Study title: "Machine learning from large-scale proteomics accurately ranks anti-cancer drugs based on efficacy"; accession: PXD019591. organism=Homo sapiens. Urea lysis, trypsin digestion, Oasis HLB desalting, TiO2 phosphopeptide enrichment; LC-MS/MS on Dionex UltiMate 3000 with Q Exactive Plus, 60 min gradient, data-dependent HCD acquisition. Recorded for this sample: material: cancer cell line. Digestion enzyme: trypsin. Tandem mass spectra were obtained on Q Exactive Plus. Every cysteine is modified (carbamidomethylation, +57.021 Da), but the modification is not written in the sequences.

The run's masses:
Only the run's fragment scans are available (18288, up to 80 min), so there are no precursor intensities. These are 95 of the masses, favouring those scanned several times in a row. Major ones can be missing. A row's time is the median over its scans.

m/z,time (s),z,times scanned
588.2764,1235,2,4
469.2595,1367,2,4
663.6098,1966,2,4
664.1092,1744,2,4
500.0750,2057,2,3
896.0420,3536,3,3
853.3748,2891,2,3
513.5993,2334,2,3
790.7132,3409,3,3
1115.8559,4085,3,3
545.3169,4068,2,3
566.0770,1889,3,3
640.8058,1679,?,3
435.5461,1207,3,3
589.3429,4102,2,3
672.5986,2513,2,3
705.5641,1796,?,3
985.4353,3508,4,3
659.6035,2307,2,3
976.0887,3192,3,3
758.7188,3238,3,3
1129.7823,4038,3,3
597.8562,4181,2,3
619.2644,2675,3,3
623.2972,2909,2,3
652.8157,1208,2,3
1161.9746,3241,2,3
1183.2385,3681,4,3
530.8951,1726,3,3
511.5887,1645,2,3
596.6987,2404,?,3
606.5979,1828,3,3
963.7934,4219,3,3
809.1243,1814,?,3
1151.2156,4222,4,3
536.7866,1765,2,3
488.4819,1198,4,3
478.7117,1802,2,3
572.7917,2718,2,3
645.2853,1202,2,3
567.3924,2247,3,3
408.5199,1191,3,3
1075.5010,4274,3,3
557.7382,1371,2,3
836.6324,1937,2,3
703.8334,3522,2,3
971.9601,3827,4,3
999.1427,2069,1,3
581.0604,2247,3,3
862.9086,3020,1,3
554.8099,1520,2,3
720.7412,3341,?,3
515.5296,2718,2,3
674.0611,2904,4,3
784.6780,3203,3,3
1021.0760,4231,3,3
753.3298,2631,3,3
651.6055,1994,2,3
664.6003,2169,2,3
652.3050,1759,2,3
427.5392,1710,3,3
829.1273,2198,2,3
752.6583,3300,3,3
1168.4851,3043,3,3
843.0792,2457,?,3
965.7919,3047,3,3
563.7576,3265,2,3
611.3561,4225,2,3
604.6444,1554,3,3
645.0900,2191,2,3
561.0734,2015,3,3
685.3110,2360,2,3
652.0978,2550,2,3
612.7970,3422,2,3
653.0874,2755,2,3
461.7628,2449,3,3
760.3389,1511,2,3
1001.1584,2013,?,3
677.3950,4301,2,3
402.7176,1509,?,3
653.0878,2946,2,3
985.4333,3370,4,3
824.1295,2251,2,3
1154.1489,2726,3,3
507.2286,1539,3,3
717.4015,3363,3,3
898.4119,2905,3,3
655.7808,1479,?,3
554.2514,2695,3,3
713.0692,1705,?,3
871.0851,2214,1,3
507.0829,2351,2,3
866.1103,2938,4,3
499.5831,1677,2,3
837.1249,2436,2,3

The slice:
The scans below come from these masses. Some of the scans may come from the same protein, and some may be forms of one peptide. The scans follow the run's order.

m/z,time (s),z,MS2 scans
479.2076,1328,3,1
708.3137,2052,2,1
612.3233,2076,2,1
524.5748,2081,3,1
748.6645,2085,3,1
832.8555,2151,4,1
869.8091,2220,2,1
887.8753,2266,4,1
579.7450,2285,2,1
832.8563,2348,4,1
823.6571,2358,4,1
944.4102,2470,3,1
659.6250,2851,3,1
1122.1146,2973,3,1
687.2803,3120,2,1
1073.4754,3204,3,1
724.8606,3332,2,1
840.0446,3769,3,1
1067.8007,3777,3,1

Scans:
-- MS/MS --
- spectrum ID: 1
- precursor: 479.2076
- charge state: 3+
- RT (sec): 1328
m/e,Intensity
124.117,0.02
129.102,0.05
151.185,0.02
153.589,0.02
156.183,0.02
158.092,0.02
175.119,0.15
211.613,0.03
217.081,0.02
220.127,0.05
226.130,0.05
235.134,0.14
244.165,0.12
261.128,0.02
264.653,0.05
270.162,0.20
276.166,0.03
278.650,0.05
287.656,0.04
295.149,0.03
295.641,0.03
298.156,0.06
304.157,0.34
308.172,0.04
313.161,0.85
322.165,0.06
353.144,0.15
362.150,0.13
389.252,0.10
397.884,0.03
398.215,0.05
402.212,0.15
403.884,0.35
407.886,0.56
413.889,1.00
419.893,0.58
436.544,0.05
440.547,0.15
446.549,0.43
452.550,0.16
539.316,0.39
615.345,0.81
Peak annotations:
175.119 → y1 +R
276.166 → y2 +T
389.252 → y3 +L
615.345 → y5 +PE
158.092 → y1-NH3
226.130 → b2-H3PO4
313.161 → b3-H3PO4
235.134 → b4-H3PO4++
278.650 → b5-H3PO4++
362.150 → b6-H3PO4++
446.549 → parent-H3PO4+++
Potential peptides: {"RS(+79.97)SRSS(+79.97)PELTR": "45%", "RSS(+79.97)RSS(+79.97)PELTR": "30%", "RSSRS(+79.97)S(+79.97)PELTR": "10%"}
Source protein: Serine/arginine repetitive matrix protein 2 (SRRM2, Q9UQ35)

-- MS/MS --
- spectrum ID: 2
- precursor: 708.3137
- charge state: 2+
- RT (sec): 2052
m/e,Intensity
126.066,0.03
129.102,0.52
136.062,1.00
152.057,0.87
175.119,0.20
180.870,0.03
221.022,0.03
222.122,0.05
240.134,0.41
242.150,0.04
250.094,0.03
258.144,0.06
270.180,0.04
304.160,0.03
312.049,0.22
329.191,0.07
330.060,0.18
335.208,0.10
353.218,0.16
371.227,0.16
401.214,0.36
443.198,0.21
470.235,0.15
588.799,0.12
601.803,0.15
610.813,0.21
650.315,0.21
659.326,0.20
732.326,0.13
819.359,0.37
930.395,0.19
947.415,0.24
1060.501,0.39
Peak annotations:
175.119 → y1 +R
304.160 → y2 +E
401.214 → y3 +P
258.144 → b2 +EK
371.227 → b3 +L
470.235 → y4-H3PO4
732.326 → y6-H3PO4
819.359 → y7-H3PO4
947.415 → y8-H3PO4
1060.501 → y9-H3PO4
240.134 → b2-H2O
353.218 → b3-H2O
659.326 → parent-H3PO4++
Potential peptides: {"EKLQSFDS(+79.97)PER": "99%"}
Source protein: RNA-binding protein 6 (RBM6, P78332)

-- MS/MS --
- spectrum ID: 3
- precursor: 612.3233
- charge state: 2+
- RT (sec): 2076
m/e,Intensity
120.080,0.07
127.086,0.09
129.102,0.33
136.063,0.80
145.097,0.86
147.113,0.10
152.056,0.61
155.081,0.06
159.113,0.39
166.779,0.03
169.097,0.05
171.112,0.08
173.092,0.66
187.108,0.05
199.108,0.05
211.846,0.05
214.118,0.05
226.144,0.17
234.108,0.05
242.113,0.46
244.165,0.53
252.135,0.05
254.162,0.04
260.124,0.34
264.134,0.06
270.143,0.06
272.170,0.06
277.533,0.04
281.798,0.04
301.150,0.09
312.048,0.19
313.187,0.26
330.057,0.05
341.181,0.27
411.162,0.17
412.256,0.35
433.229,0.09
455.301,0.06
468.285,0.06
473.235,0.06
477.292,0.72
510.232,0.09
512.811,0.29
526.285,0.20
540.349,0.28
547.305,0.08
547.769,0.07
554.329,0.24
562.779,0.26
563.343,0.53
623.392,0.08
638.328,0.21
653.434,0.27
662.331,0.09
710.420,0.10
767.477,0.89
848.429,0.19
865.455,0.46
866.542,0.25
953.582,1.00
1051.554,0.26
Peak annotations:
147.113 → y1 +K
244.165 → y2 +P
411.162 → y3 +S(+79.97)
510.232 → y4 +V
638.328 → y5 +K
865.455 → y7 +NL
433.229 → y7++
1051.554 → y9 +SV
526.285 → y9++
173.092 → b2 +TA
260.124 → b3 +S
473.235 → b5 +VN
129.102 → y1-H2O
313.187 → y3-H3PO4
412.256 → y4-H3PO4
540.349 → y5-H3PO4
653.434 → y6-H3PO4
767.477 → y7-H3PO4
848.429 → y7-NH3
866.542 → y8-H3PO4
953.582 → y9-H3PO4
477.292 → y9-H3PO4++
512.811 → y10-H3PO4++
155.081 → b2-H2O
242.113 → b3-H2O
341.181 → b4-H2O
145.097 → a2
159.113 → int SV-CO
169.097 → int SV-H2O
187.108 → int SV
214.118 → int VN
301.150 → int SVN
455.301 → int VNLK
Potential peptides: {"TASVNLKVS(+79.97)PK": "99%"}
Source protein: PC4 and SFRS1-interacting protein (PSIP1, O75475)

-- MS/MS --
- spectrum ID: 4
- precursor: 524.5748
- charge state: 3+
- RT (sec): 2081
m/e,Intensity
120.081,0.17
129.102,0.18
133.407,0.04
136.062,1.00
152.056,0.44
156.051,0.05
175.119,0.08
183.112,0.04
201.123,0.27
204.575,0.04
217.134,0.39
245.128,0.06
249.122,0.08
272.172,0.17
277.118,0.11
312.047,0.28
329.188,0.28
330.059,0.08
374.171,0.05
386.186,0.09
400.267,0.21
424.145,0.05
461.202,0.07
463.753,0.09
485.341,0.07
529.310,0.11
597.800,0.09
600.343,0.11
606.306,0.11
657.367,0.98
Peak annotations:
175.119 → y1 +R
272.172 → y2 +P
400.267 → y3 +K
529.310 → y4 +E
600.343 → y5 +A
657.367 → y6 +G
329.188 → y6++
245.128 → b2 +PF
374.171 → b3 +E
461.202 → b4 +S
463.753 → y9-H3PO4++
217.134 → a2
183.112 → int SI-H2O
201.123 → int SI
249.122 → int FE-CO
277.118 → int FE
120.081 → imm(F)
Potential peptides: {"PFESSS(+79.97)SIGAEKPR": "45%", "PFESSSS(+79.97)IGAEKPR": "35%", "PFESS(+79.97)SSIGAEKPR": "10%", "PFES(+79.97)SSSIGAEKPR": "5%"}
Source protein: Pericentriolar material 1 protein (PCM1, Q15154)

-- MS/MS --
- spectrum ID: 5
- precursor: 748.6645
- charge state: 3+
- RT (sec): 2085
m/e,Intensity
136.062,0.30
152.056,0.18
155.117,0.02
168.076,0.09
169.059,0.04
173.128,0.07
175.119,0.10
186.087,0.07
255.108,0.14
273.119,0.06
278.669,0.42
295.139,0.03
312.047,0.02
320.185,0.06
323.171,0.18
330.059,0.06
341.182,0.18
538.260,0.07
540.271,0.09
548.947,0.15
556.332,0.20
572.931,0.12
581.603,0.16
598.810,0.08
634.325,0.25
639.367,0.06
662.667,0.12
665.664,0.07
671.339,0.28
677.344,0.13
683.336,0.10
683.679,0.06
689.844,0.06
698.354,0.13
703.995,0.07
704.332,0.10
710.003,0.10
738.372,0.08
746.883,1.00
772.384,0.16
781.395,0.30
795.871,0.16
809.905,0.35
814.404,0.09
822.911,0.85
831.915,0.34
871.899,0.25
Peak annotations:
175.119 → y1 +R
556.332 → y4 +PQR
278.669 → y4++
795.871 → y13++
186.087 → b2 +QG
273.119 → b3 +S
639.367 → y5-H3PO4
320.185 → y5-H3PO4++
598.810 → y10-H3PO4++
634.325 → y11-H3PO4++
698.354 → y12-H3PO4++
746.883 → y13-H3PO4++
168.076 → b2-H2O
169.059 → b2-NH3
255.108 → b3-H2O
Potential peptides: {"QGSITS(+79.97)PQANEQSVT(+79.97)PQRR": "80%", "QGSIT(+79.97)SPQANEQSVT(+79.97)PQRR": "10%", "QGS(+79.97)ITSPQANEQSVT(+79.97)PQRR": "5%"}
Source protein: Serine/arginine repetitive matrix protein 2 (SRRM2, Q9UQ35)

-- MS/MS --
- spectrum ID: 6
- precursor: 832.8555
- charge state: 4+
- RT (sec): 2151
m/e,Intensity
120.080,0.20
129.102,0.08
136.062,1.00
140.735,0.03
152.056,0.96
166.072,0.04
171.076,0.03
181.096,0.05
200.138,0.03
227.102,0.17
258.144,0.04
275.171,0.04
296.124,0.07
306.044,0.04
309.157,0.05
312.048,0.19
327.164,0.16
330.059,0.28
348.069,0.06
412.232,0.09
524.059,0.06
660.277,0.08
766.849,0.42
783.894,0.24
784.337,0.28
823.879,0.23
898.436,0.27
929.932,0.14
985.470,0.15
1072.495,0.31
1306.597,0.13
Peak annotations:
275.171 → y2 +QK
412.232 → y3 +H
898.436 → y8
985.470 → y9 +S
1072.495 → y10 +S
1306.597 → y12 +SF
766.849 → y14++ +PE
929.932 → y17++ +PTQ
129.102 → y1-H2O
258.144 → y2-NH3
309.157 → int PTQ-H2O
327.164 → int PTQ
120.080 → imm(F)
Potential peptides: {"TNSDSALHQSTM(+15.99)T(+79.97)PTQPESFSSGSQDVHQK": "25%", "TNS(+79.97)DSALHQSTM(+15.99)TPTQPESFSSGSQDVHQK": "15%", "TNSDSALHQS(+79.97)TM(+15.99)TPTQPESFSSGSQDVHQK": "15%", "TNSDS(+79.97)ALHQSTM(+15.99)TPTQPESFSSGSQDVHQK": "15%"}
Source protein: CREB-regulated transcription coactivator 1 (CRTC1, Q6UUV9), if the peptide is right

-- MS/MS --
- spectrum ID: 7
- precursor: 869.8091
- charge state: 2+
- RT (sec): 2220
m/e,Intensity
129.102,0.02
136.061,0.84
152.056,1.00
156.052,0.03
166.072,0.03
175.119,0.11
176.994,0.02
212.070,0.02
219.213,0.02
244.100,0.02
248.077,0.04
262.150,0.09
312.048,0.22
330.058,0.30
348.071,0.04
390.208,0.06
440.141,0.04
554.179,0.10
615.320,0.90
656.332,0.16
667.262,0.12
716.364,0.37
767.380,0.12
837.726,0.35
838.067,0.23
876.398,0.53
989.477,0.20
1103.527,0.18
Peak annotations:
175.119 → y1 +R
262.150 → y2 +S
390.208 → y3 +Q
615.320 → y5 +PQ
716.364 → y6 +T
876.398 → y7 +C
989.477 → y8 +L
1103.527 → y9 +N
Potential peptides: {"S(+79.97)DGS(+79.97)ENLCTPQQSR": "99%"}
Source protein: Pericentriolar material 1 protein (PCM1, Q15154)

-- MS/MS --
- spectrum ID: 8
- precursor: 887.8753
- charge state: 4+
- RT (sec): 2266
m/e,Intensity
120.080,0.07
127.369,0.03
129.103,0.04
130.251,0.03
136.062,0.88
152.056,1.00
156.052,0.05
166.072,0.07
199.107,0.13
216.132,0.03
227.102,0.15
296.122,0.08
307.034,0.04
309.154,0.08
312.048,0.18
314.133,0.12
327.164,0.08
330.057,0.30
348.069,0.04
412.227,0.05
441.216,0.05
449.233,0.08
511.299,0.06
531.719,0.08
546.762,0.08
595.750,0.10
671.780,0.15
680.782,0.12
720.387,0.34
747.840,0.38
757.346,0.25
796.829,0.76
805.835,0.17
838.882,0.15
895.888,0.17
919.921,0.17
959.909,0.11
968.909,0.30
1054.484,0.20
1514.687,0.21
Peak annotations:
412.227 → y3 +HQK
511.299 → y4 +V
531.719 → b9++
595.750 → b10++ +Q
805.835 → b14++
968.909 → b17++ +PTQ
129.103 → y1-H2O
1054.484 → y10-H3PO4
1514.687 → y14-H3PO4
441.216 → b4-H3PO4
546.762 → b10-H3PO4++
680.782 → b12-H2O++
796.829 → b14-H2O++
895.888 → b16-H2O++
919.921 → b17-H3PO4++
959.909 → b17-H2O++
296.122 → int PES-H2O
309.154 → int PTQ-H2O
314.133 → int PES
327.164 → int PTQ
120.080 → imm(F)
Potential peptides: {"RTNS(+79.97)DSALHQSTMTPTQPESFSSGS(+79.97)QDVHQK": "20%", "RTNS(+79.97)DSALHQSTMTPTQPESFSS(+79.97)GSQDVHQK": "15%", "RTNS(+79.97)DSALHQSTMTPTQPESFS(+79.97)SGSQDVHQK": "10%", "RT(+79.97)NSDSALHQSTMTPTQPESFSSGS(+79.97)QDVHQK": "10%"}
Source protein: CREB-regulated transcription coactivator 1 (CRTC1, Q6UUV9), if the peptide is right

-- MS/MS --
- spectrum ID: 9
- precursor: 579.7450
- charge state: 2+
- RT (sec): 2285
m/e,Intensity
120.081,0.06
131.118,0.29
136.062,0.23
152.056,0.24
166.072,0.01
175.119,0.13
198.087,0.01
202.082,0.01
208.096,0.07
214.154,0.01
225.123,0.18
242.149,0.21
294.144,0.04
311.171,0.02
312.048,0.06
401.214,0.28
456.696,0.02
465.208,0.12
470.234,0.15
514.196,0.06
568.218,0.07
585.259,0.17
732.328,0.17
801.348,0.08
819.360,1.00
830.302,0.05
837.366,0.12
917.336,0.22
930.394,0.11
Peak annotations:
175.119 → y1 +R
401.214 → y3 +PE
568.218 → y4 +S(+79.97)
830.302 → y6 +FD
917.336 → y7 +S
242.149 → b2 +LQ
470.234 → y4-H3PO4
585.259 → y5-H3PO4
732.328 → y6-H3PO4
819.360 → y7-H3PO4
514.196 → y8-H2O++
225.123 → b2-NH3
311.171 → b3-H2O
214.154 → a2
120.081 → imm(F)
Potential peptides: {"LQSFDS(+79.97)PER": "99%"}
Source protein: RNA-binding protein 6 (RBM6, P78332)

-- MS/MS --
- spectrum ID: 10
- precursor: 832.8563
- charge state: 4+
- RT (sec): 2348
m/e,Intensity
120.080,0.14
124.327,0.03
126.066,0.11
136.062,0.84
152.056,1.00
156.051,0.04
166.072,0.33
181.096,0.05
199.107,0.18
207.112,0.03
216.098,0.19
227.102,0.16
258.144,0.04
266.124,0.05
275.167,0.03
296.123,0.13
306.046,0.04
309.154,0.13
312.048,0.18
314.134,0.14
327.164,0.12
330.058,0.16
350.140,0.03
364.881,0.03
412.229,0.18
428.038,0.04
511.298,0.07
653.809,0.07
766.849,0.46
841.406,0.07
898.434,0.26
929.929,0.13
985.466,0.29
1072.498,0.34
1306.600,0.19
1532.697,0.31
Peak annotations:
275.167 → y2 +QK
412.229 → y3 +H
511.298 → y4 +V
841.406 → y7 +SQD
898.434 → y8 +G
985.466 → y9 +S
1072.498 → y10 +S
1306.600 → y12 +SF
653.809 → y12++
1532.697 → y14 +PE
766.849 → y14++
929.929 → y17++ +PTQ
216.098 → b2 +TN
258.144 → y2-NH3
181.096 → int PT-H2O
199.107 → int PT
227.102 → int PE
266.124 → int HQ
296.123 → int PES-H2O
309.154 → int PTQ-H2O
314.134 → int PES
327.164 → int PTQ
120.080 → imm(F)
Potential peptides: {"TNSDSALHQSTM(+15.99)T(+79.97)PTQPESFSSGSQDVHQK": "30%", "TNSDS(+79.97)ALHQSTM(+15.99)TPTQPESFSSGSQDVHQK": "15%", "TNS(+79.97)DSALHQSTM(+15.99)TPTQPESFSSGSQDVHQK": "15%", "TNSDSALHQS(+79.97)TM(+15.99)TPTQPESFSSGSQDVHQK": "15%"}
Source protein: CREB-regulated transcription coactivator 1 (CRTC1, Q6UUV9), if the peptide is right

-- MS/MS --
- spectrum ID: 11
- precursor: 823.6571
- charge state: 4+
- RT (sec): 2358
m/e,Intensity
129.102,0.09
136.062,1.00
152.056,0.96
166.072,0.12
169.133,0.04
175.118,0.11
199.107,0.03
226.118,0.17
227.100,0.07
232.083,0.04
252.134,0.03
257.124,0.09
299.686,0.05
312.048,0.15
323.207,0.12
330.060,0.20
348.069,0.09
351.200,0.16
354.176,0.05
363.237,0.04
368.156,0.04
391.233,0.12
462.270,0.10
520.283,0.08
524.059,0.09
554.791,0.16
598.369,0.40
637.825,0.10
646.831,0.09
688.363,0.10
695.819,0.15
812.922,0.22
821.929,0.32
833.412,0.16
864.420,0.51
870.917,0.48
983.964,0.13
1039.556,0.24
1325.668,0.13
Peak annotations:
175.118 → y1 +R
598.369 → y5
299.686 → y5++
1039.556 → y9
520.283 → y9++
695.819 → y12++ +PSS(+79.97)
870.917 → y16++
983.964 → y18++ +PE
864.420 → b9
1325.668 → b14
554.791 → y10-H3PO4++
646.831 → y12-H3PO4++
821.929 → y16-H3PO4++
252.134 → int PGP
351.200 → int PGPV
391.233 → int PPPV
462.270 → int PPPVA
Potential peptides: {"KYGGSVGSQPPPVAPEPGPVPSS(+79.97)PSQEPPTKR": "85%"}
Source protein: UBX domain-containing protein 1 (UBXN1, Q04323)

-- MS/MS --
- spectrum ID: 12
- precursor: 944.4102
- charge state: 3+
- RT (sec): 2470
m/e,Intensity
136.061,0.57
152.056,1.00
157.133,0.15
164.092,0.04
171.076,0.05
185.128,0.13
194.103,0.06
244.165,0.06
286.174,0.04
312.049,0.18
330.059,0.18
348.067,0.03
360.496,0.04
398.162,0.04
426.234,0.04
Peak annotations:
244.165 → y2 +PK
185.128 → b2 +LA
286.174 → b3 +T
157.133 → a2
Potential peptides: {"LATSSASSQSHTFISSVESECHSS(+79.97)PK": "15%", "LATSSASSQSHTFISSVESECHS(+79.97)SPK": "5%", "LATSSASSQSHTFISSVES(+79.97)ECHSSPK": "5%"}
Source protein: Serine/threonine-protein kinase greatwall (MASTL, Q96GX5), if the peptide is right

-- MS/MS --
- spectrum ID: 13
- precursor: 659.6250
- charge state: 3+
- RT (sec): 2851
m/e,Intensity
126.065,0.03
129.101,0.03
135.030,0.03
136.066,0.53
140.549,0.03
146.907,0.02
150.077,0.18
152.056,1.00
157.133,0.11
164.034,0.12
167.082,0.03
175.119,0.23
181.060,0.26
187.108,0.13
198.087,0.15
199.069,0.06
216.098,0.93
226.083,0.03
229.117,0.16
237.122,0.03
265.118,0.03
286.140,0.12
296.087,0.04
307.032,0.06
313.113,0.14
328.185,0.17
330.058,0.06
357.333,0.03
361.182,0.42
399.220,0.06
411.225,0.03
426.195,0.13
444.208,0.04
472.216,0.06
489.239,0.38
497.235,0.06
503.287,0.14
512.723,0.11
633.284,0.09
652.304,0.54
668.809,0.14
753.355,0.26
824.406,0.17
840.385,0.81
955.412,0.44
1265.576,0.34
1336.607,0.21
Peak annotations:
175.119 → y1 +R
361.182 → y3 +GE
489.239 → y4 +Q
652.304 → y5 +Y
753.355 → y6 +T
840.385 → y7 +S
955.412 → y8 +D
216.098 → b2 +SQ
444.208 → b4 +ID
472.216 → y4-NH3
1265.576 → y11-H3PO4
633.284 → y11-H3PO4++
1336.607 → y12-H3PO4
668.809 → y12-H3PO4++
198.087 → b2-H2O
199.069 → b2-NH3
426.195 → b4-H2O
229.117 → int ID
237.122 → int TY-CO
265.118 → int TY
286.140 → int DVA
328.185 → int IDV
399.220 → int IDVA
Potential peptides: {"SQIDVALS(+79.97)QDSTYQGER": "99%"}
Source protein: Regulator of nonsense transcripts 1 (UPF1, Q92900)

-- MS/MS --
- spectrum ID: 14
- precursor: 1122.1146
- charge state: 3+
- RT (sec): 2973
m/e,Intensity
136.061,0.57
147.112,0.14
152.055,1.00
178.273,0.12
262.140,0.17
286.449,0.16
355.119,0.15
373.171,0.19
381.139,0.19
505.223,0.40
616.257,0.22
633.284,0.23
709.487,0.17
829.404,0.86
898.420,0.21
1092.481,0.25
Peak annotations:
147.112 → y1 +K
262.140 → y2 +D
505.223 → y4 +DQ
633.284 → y5 +Q
829.404 → y7 +PV
373.171 → y3-NH3
616.257 → y5-NH3
898.420 → y8-H3PO4
Potential peptides: {"EGETQGVAFEHES(+79.97)PADFQNSQS(+79.97)PVQDQDK": "40%", "EGET(+79.97)QGVAFEHESPADFQNSQS(+79.97)PVQDQDK": "10%", "EGETQGVAFEHESPADFQNS(+79.97)QS(+79.97)PVQDQDK": "5%"}
Source protein: RNA-binding protein 6 (RBM6, P78332), if the peptide is right

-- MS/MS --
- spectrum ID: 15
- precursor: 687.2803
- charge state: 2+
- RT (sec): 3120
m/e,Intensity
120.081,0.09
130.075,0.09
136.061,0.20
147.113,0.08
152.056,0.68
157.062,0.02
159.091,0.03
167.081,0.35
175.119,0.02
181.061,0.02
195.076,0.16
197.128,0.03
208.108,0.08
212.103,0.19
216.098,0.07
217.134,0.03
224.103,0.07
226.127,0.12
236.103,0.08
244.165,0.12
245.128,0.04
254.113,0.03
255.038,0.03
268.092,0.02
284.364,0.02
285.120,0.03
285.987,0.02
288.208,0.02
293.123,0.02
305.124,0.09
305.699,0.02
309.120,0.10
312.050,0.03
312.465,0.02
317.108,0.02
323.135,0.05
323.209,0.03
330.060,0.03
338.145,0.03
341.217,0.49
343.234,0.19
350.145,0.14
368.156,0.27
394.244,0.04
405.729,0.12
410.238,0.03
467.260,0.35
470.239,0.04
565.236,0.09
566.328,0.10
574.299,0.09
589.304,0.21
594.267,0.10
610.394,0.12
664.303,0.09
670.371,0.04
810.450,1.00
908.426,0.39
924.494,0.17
Peak annotations:
147.113 → y1 +K
244.165 → y2 +P
341.217 → y3 +P
565.236 → y5 +GS(+79.97)
664.303 → y6 +V
908.426 → y8 +PF
255.038 → b2 +SS(+79.97)
323.209 → y3-H2O
410.238 → y4-H3PO4
467.260 → y5-H3PO4
566.328 → y6-H3PO4
810.450 → y8-H3PO4
405.729 → y8-H3PO4++
924.494 → y9-H3PO4
157.062 → b2-H3PO4
254.113 → b3-H3PO4
368.156 → b4-H3PO4
212.103 → int PN
217.134 → int PF-CO
245.128 → int PF
120.081 → imm(F)
Potential peptides: {"SS(+79.97)PNPFVGS(+79.97)PPK": "80%", "S(+79.97)SPNPFVGS(+79.97)PPK": "20%"}
Source protein: Disabled homolog 2 (DAB2, P98082)

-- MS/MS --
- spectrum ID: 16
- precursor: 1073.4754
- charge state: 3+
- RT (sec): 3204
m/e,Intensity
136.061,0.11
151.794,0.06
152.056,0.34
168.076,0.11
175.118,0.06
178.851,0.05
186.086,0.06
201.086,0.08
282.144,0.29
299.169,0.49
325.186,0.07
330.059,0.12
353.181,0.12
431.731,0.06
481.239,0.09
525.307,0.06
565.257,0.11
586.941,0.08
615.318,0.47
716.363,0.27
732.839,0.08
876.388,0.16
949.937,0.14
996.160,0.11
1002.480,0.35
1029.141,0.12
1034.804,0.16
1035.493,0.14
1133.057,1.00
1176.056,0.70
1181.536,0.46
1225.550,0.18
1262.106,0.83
Peak annotations:
175.118 → y1 +R
615.318 → y5
716.363 → y6 +T
876.388 → y7 +C
186.086 → b2 +QG
299.169 → b3 +L
1225.550 → y22-H3PO4++
168.076 → b2-H2O
282.144 → b3-NH3
353.181 → b4-NH3
481.239 → b5-H2O
Potential peptides: {"QGLAETAS(+79.97)PVAVS(+79.97)LRSDGSENLCTPQQSR": "25%", "QGLAETAS(+79.97)PVAVSLRS(+79.97)DGSENLCTPQQSR": "20%", "QGLAETAS(+79.97)PVAVSLRSDGS(+79.97)ENLCTPQQSR": "20%", "QGLAETASPVAVSLRS(+79.97)DGS(+79.97)ENLCTPQQSR": "5%"}
Source protein: Pericentriolar material 1 protein (PCM1, Q15154), if the peptide is right

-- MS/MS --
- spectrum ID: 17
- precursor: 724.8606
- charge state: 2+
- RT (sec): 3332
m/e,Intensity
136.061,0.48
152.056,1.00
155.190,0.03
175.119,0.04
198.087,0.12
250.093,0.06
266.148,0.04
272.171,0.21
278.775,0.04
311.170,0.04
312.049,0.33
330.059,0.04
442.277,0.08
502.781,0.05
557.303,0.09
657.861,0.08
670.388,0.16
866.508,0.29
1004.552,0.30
Peak annotations:
175.119 → y1 +R
272.171 → y2 +P
442.277 → y4 +AV
557.303 → y5 +D
670.388 → y6 +L
866.508 → y8 +PV
198.087 → b2-H2O
311.170 → b3-H2O
Potential peptides: {"QSISS(+79.97)PVLDAVPR": "75%", "QSIS(+79.97)SPVLDAVPR": "10%", "QS(+79.97)ISSPVLDAVPR": "10%"}
Source protein: Serine/arginine repetitive matrix protein 2 (SRRM2, Q9UQ35)

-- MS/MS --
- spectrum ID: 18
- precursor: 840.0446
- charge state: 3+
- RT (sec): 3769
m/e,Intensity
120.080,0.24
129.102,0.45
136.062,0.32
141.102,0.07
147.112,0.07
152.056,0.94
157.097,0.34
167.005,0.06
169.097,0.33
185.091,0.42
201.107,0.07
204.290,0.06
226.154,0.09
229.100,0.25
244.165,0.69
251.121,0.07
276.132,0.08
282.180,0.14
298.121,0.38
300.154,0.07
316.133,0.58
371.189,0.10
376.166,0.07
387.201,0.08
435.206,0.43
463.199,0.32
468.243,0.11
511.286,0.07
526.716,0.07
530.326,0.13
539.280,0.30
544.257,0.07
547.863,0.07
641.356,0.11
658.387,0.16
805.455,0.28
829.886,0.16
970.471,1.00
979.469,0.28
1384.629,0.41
Peak annotations: nothing assigned
Potential peptides: not identified

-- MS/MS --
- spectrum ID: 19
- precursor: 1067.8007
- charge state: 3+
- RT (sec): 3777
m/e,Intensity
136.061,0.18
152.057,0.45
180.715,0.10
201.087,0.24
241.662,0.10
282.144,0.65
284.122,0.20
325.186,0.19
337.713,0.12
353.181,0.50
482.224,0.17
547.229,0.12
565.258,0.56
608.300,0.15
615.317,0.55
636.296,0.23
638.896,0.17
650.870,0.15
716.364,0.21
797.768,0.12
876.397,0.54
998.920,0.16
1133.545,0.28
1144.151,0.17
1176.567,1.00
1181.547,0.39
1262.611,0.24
Peak annotations:
615.317 → y5
716.364 → y6 +T
876.397 → y7 +C
282.144 → b3 +(-17.03)-QGL
353.181 → b4 +A
482.224 → b5 +E
998.920 → y17-H3PO4++
565.258 → b6-H2O
636.296 → b7-H2O
325.186 → a4
201.087 → int AE
Potential peptides: {"(-17.03)-QGLAETASPVAVS(+79.97)LRS(+79.97)DGSENLCTPQQSR": "20%", "(-17.03)-QGLAETASPVAVSLRS(+79.97)DGS(+79.97)ENLCTPQQSR": "20%", "(-17.03)-QGLAETASPVAVS(+79.97)LRSDGS(+79.97)ENLCTPQQSR": "20%", "(-17.03)-QGLAETAS(+79.97)PVAVS(+79.97)LRSDGSENLCTPQQSR": "10%"}
Source protein: Pericentriolar material 1 protein (PCM1, Q15154), if the peptide is right

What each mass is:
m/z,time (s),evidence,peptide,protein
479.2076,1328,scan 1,RS(+79.97)SRSS(+79.97)PELTR (site uncertain),SRRM2
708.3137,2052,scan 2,EKLQSFDS(+79.97)PER,RBM6
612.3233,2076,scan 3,TASVNLKVS(+79.97)PK,PSIP1
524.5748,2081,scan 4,PFESSS(+79.97)SIGAEKPR (site uncertain),PCM1
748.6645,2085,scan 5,QGSITS(+79.97)PQANEQSVT(+79.97)PQRR (site uncertain),SRRM2
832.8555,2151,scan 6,TNSDSALHQSTM(+15.99)T(+79.97)PTQPESFSSGSQDVHQK (only a guess),"CRTC1, if the peptide is right"
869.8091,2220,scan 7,S(+79.97)DGS(+79.97)ENLCTPQQSR,PCM1
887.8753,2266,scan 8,RTNS(+79.97)DSALHQSTMTPTQPESFSSGS(+79.97)QDVHQK (only a guess),"CRTC1, if the peptide is right"
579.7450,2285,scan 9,LQSFDS(+79.97)PER,RBM6
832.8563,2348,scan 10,TNSDSALHQSTM(+15.99)T(+79.97)PTQPESFSSGSQDVHQK (only a guess),"CRTC1, if the peptide is right"
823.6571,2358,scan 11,KYGGSVGSQPPPVAPEPGPVPSS(+79.97)PSQEPPTKR,UBXN1
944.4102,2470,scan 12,LATSSASSQSHTFISSVESECHSS(+79.97)PK (only a guess),"MASTL, if the peptide is right"
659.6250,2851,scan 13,SQIDVALS(+79.97)QDSTYQGER,UPF1
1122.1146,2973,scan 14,EGETQGVAFEHES(+79.97)PADFQNSQS(+79.97)PVQDQDK (only a guess),"RBM6, if the peptide is right"
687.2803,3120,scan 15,SS(+79.97)PNPFVGS(+79.97)PPK (site uncertain),DAB2
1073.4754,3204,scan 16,QGLAETAS(+79.97)PVAVS(+79.97)LRSDGSENLCTPQQSR (only a guess),"PCM1, if the peptide is right"
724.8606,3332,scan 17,QSISS(+79.97)PVLDAVPR (site uncertain),SRRM2
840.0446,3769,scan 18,unlabelled,-
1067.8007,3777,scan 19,(-17.03)-QGLAETASPVAVS(+79.97)LRS(+79.97)DGSENLCTPQQSR (only a guess),"PCM1, if the peptide is right"

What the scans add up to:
- Scans 1, 5 and 17: 3 peptides of Serine/arginine repetitive matrix protein 2 (SRRM2, Q9UQ35). These scans cover residues 852-870, 1400-1412 and 1689-1699 of its 2752 residues.
- Scans 2 and 9: 2 peptides of RNA-binding protein 6 (RBM6, P78332). These scans cover residues 1018-1028 of its 1123 residues. Scan 14 may belong here too.
- Scans 4 and 7: 2 peptides of Pericentriolar material 1 protein (PCM1, Q15154). These scans cover residues 869-882 and 1182-1195 of its 2024 residues. Scans 16 and 19 may belong here too.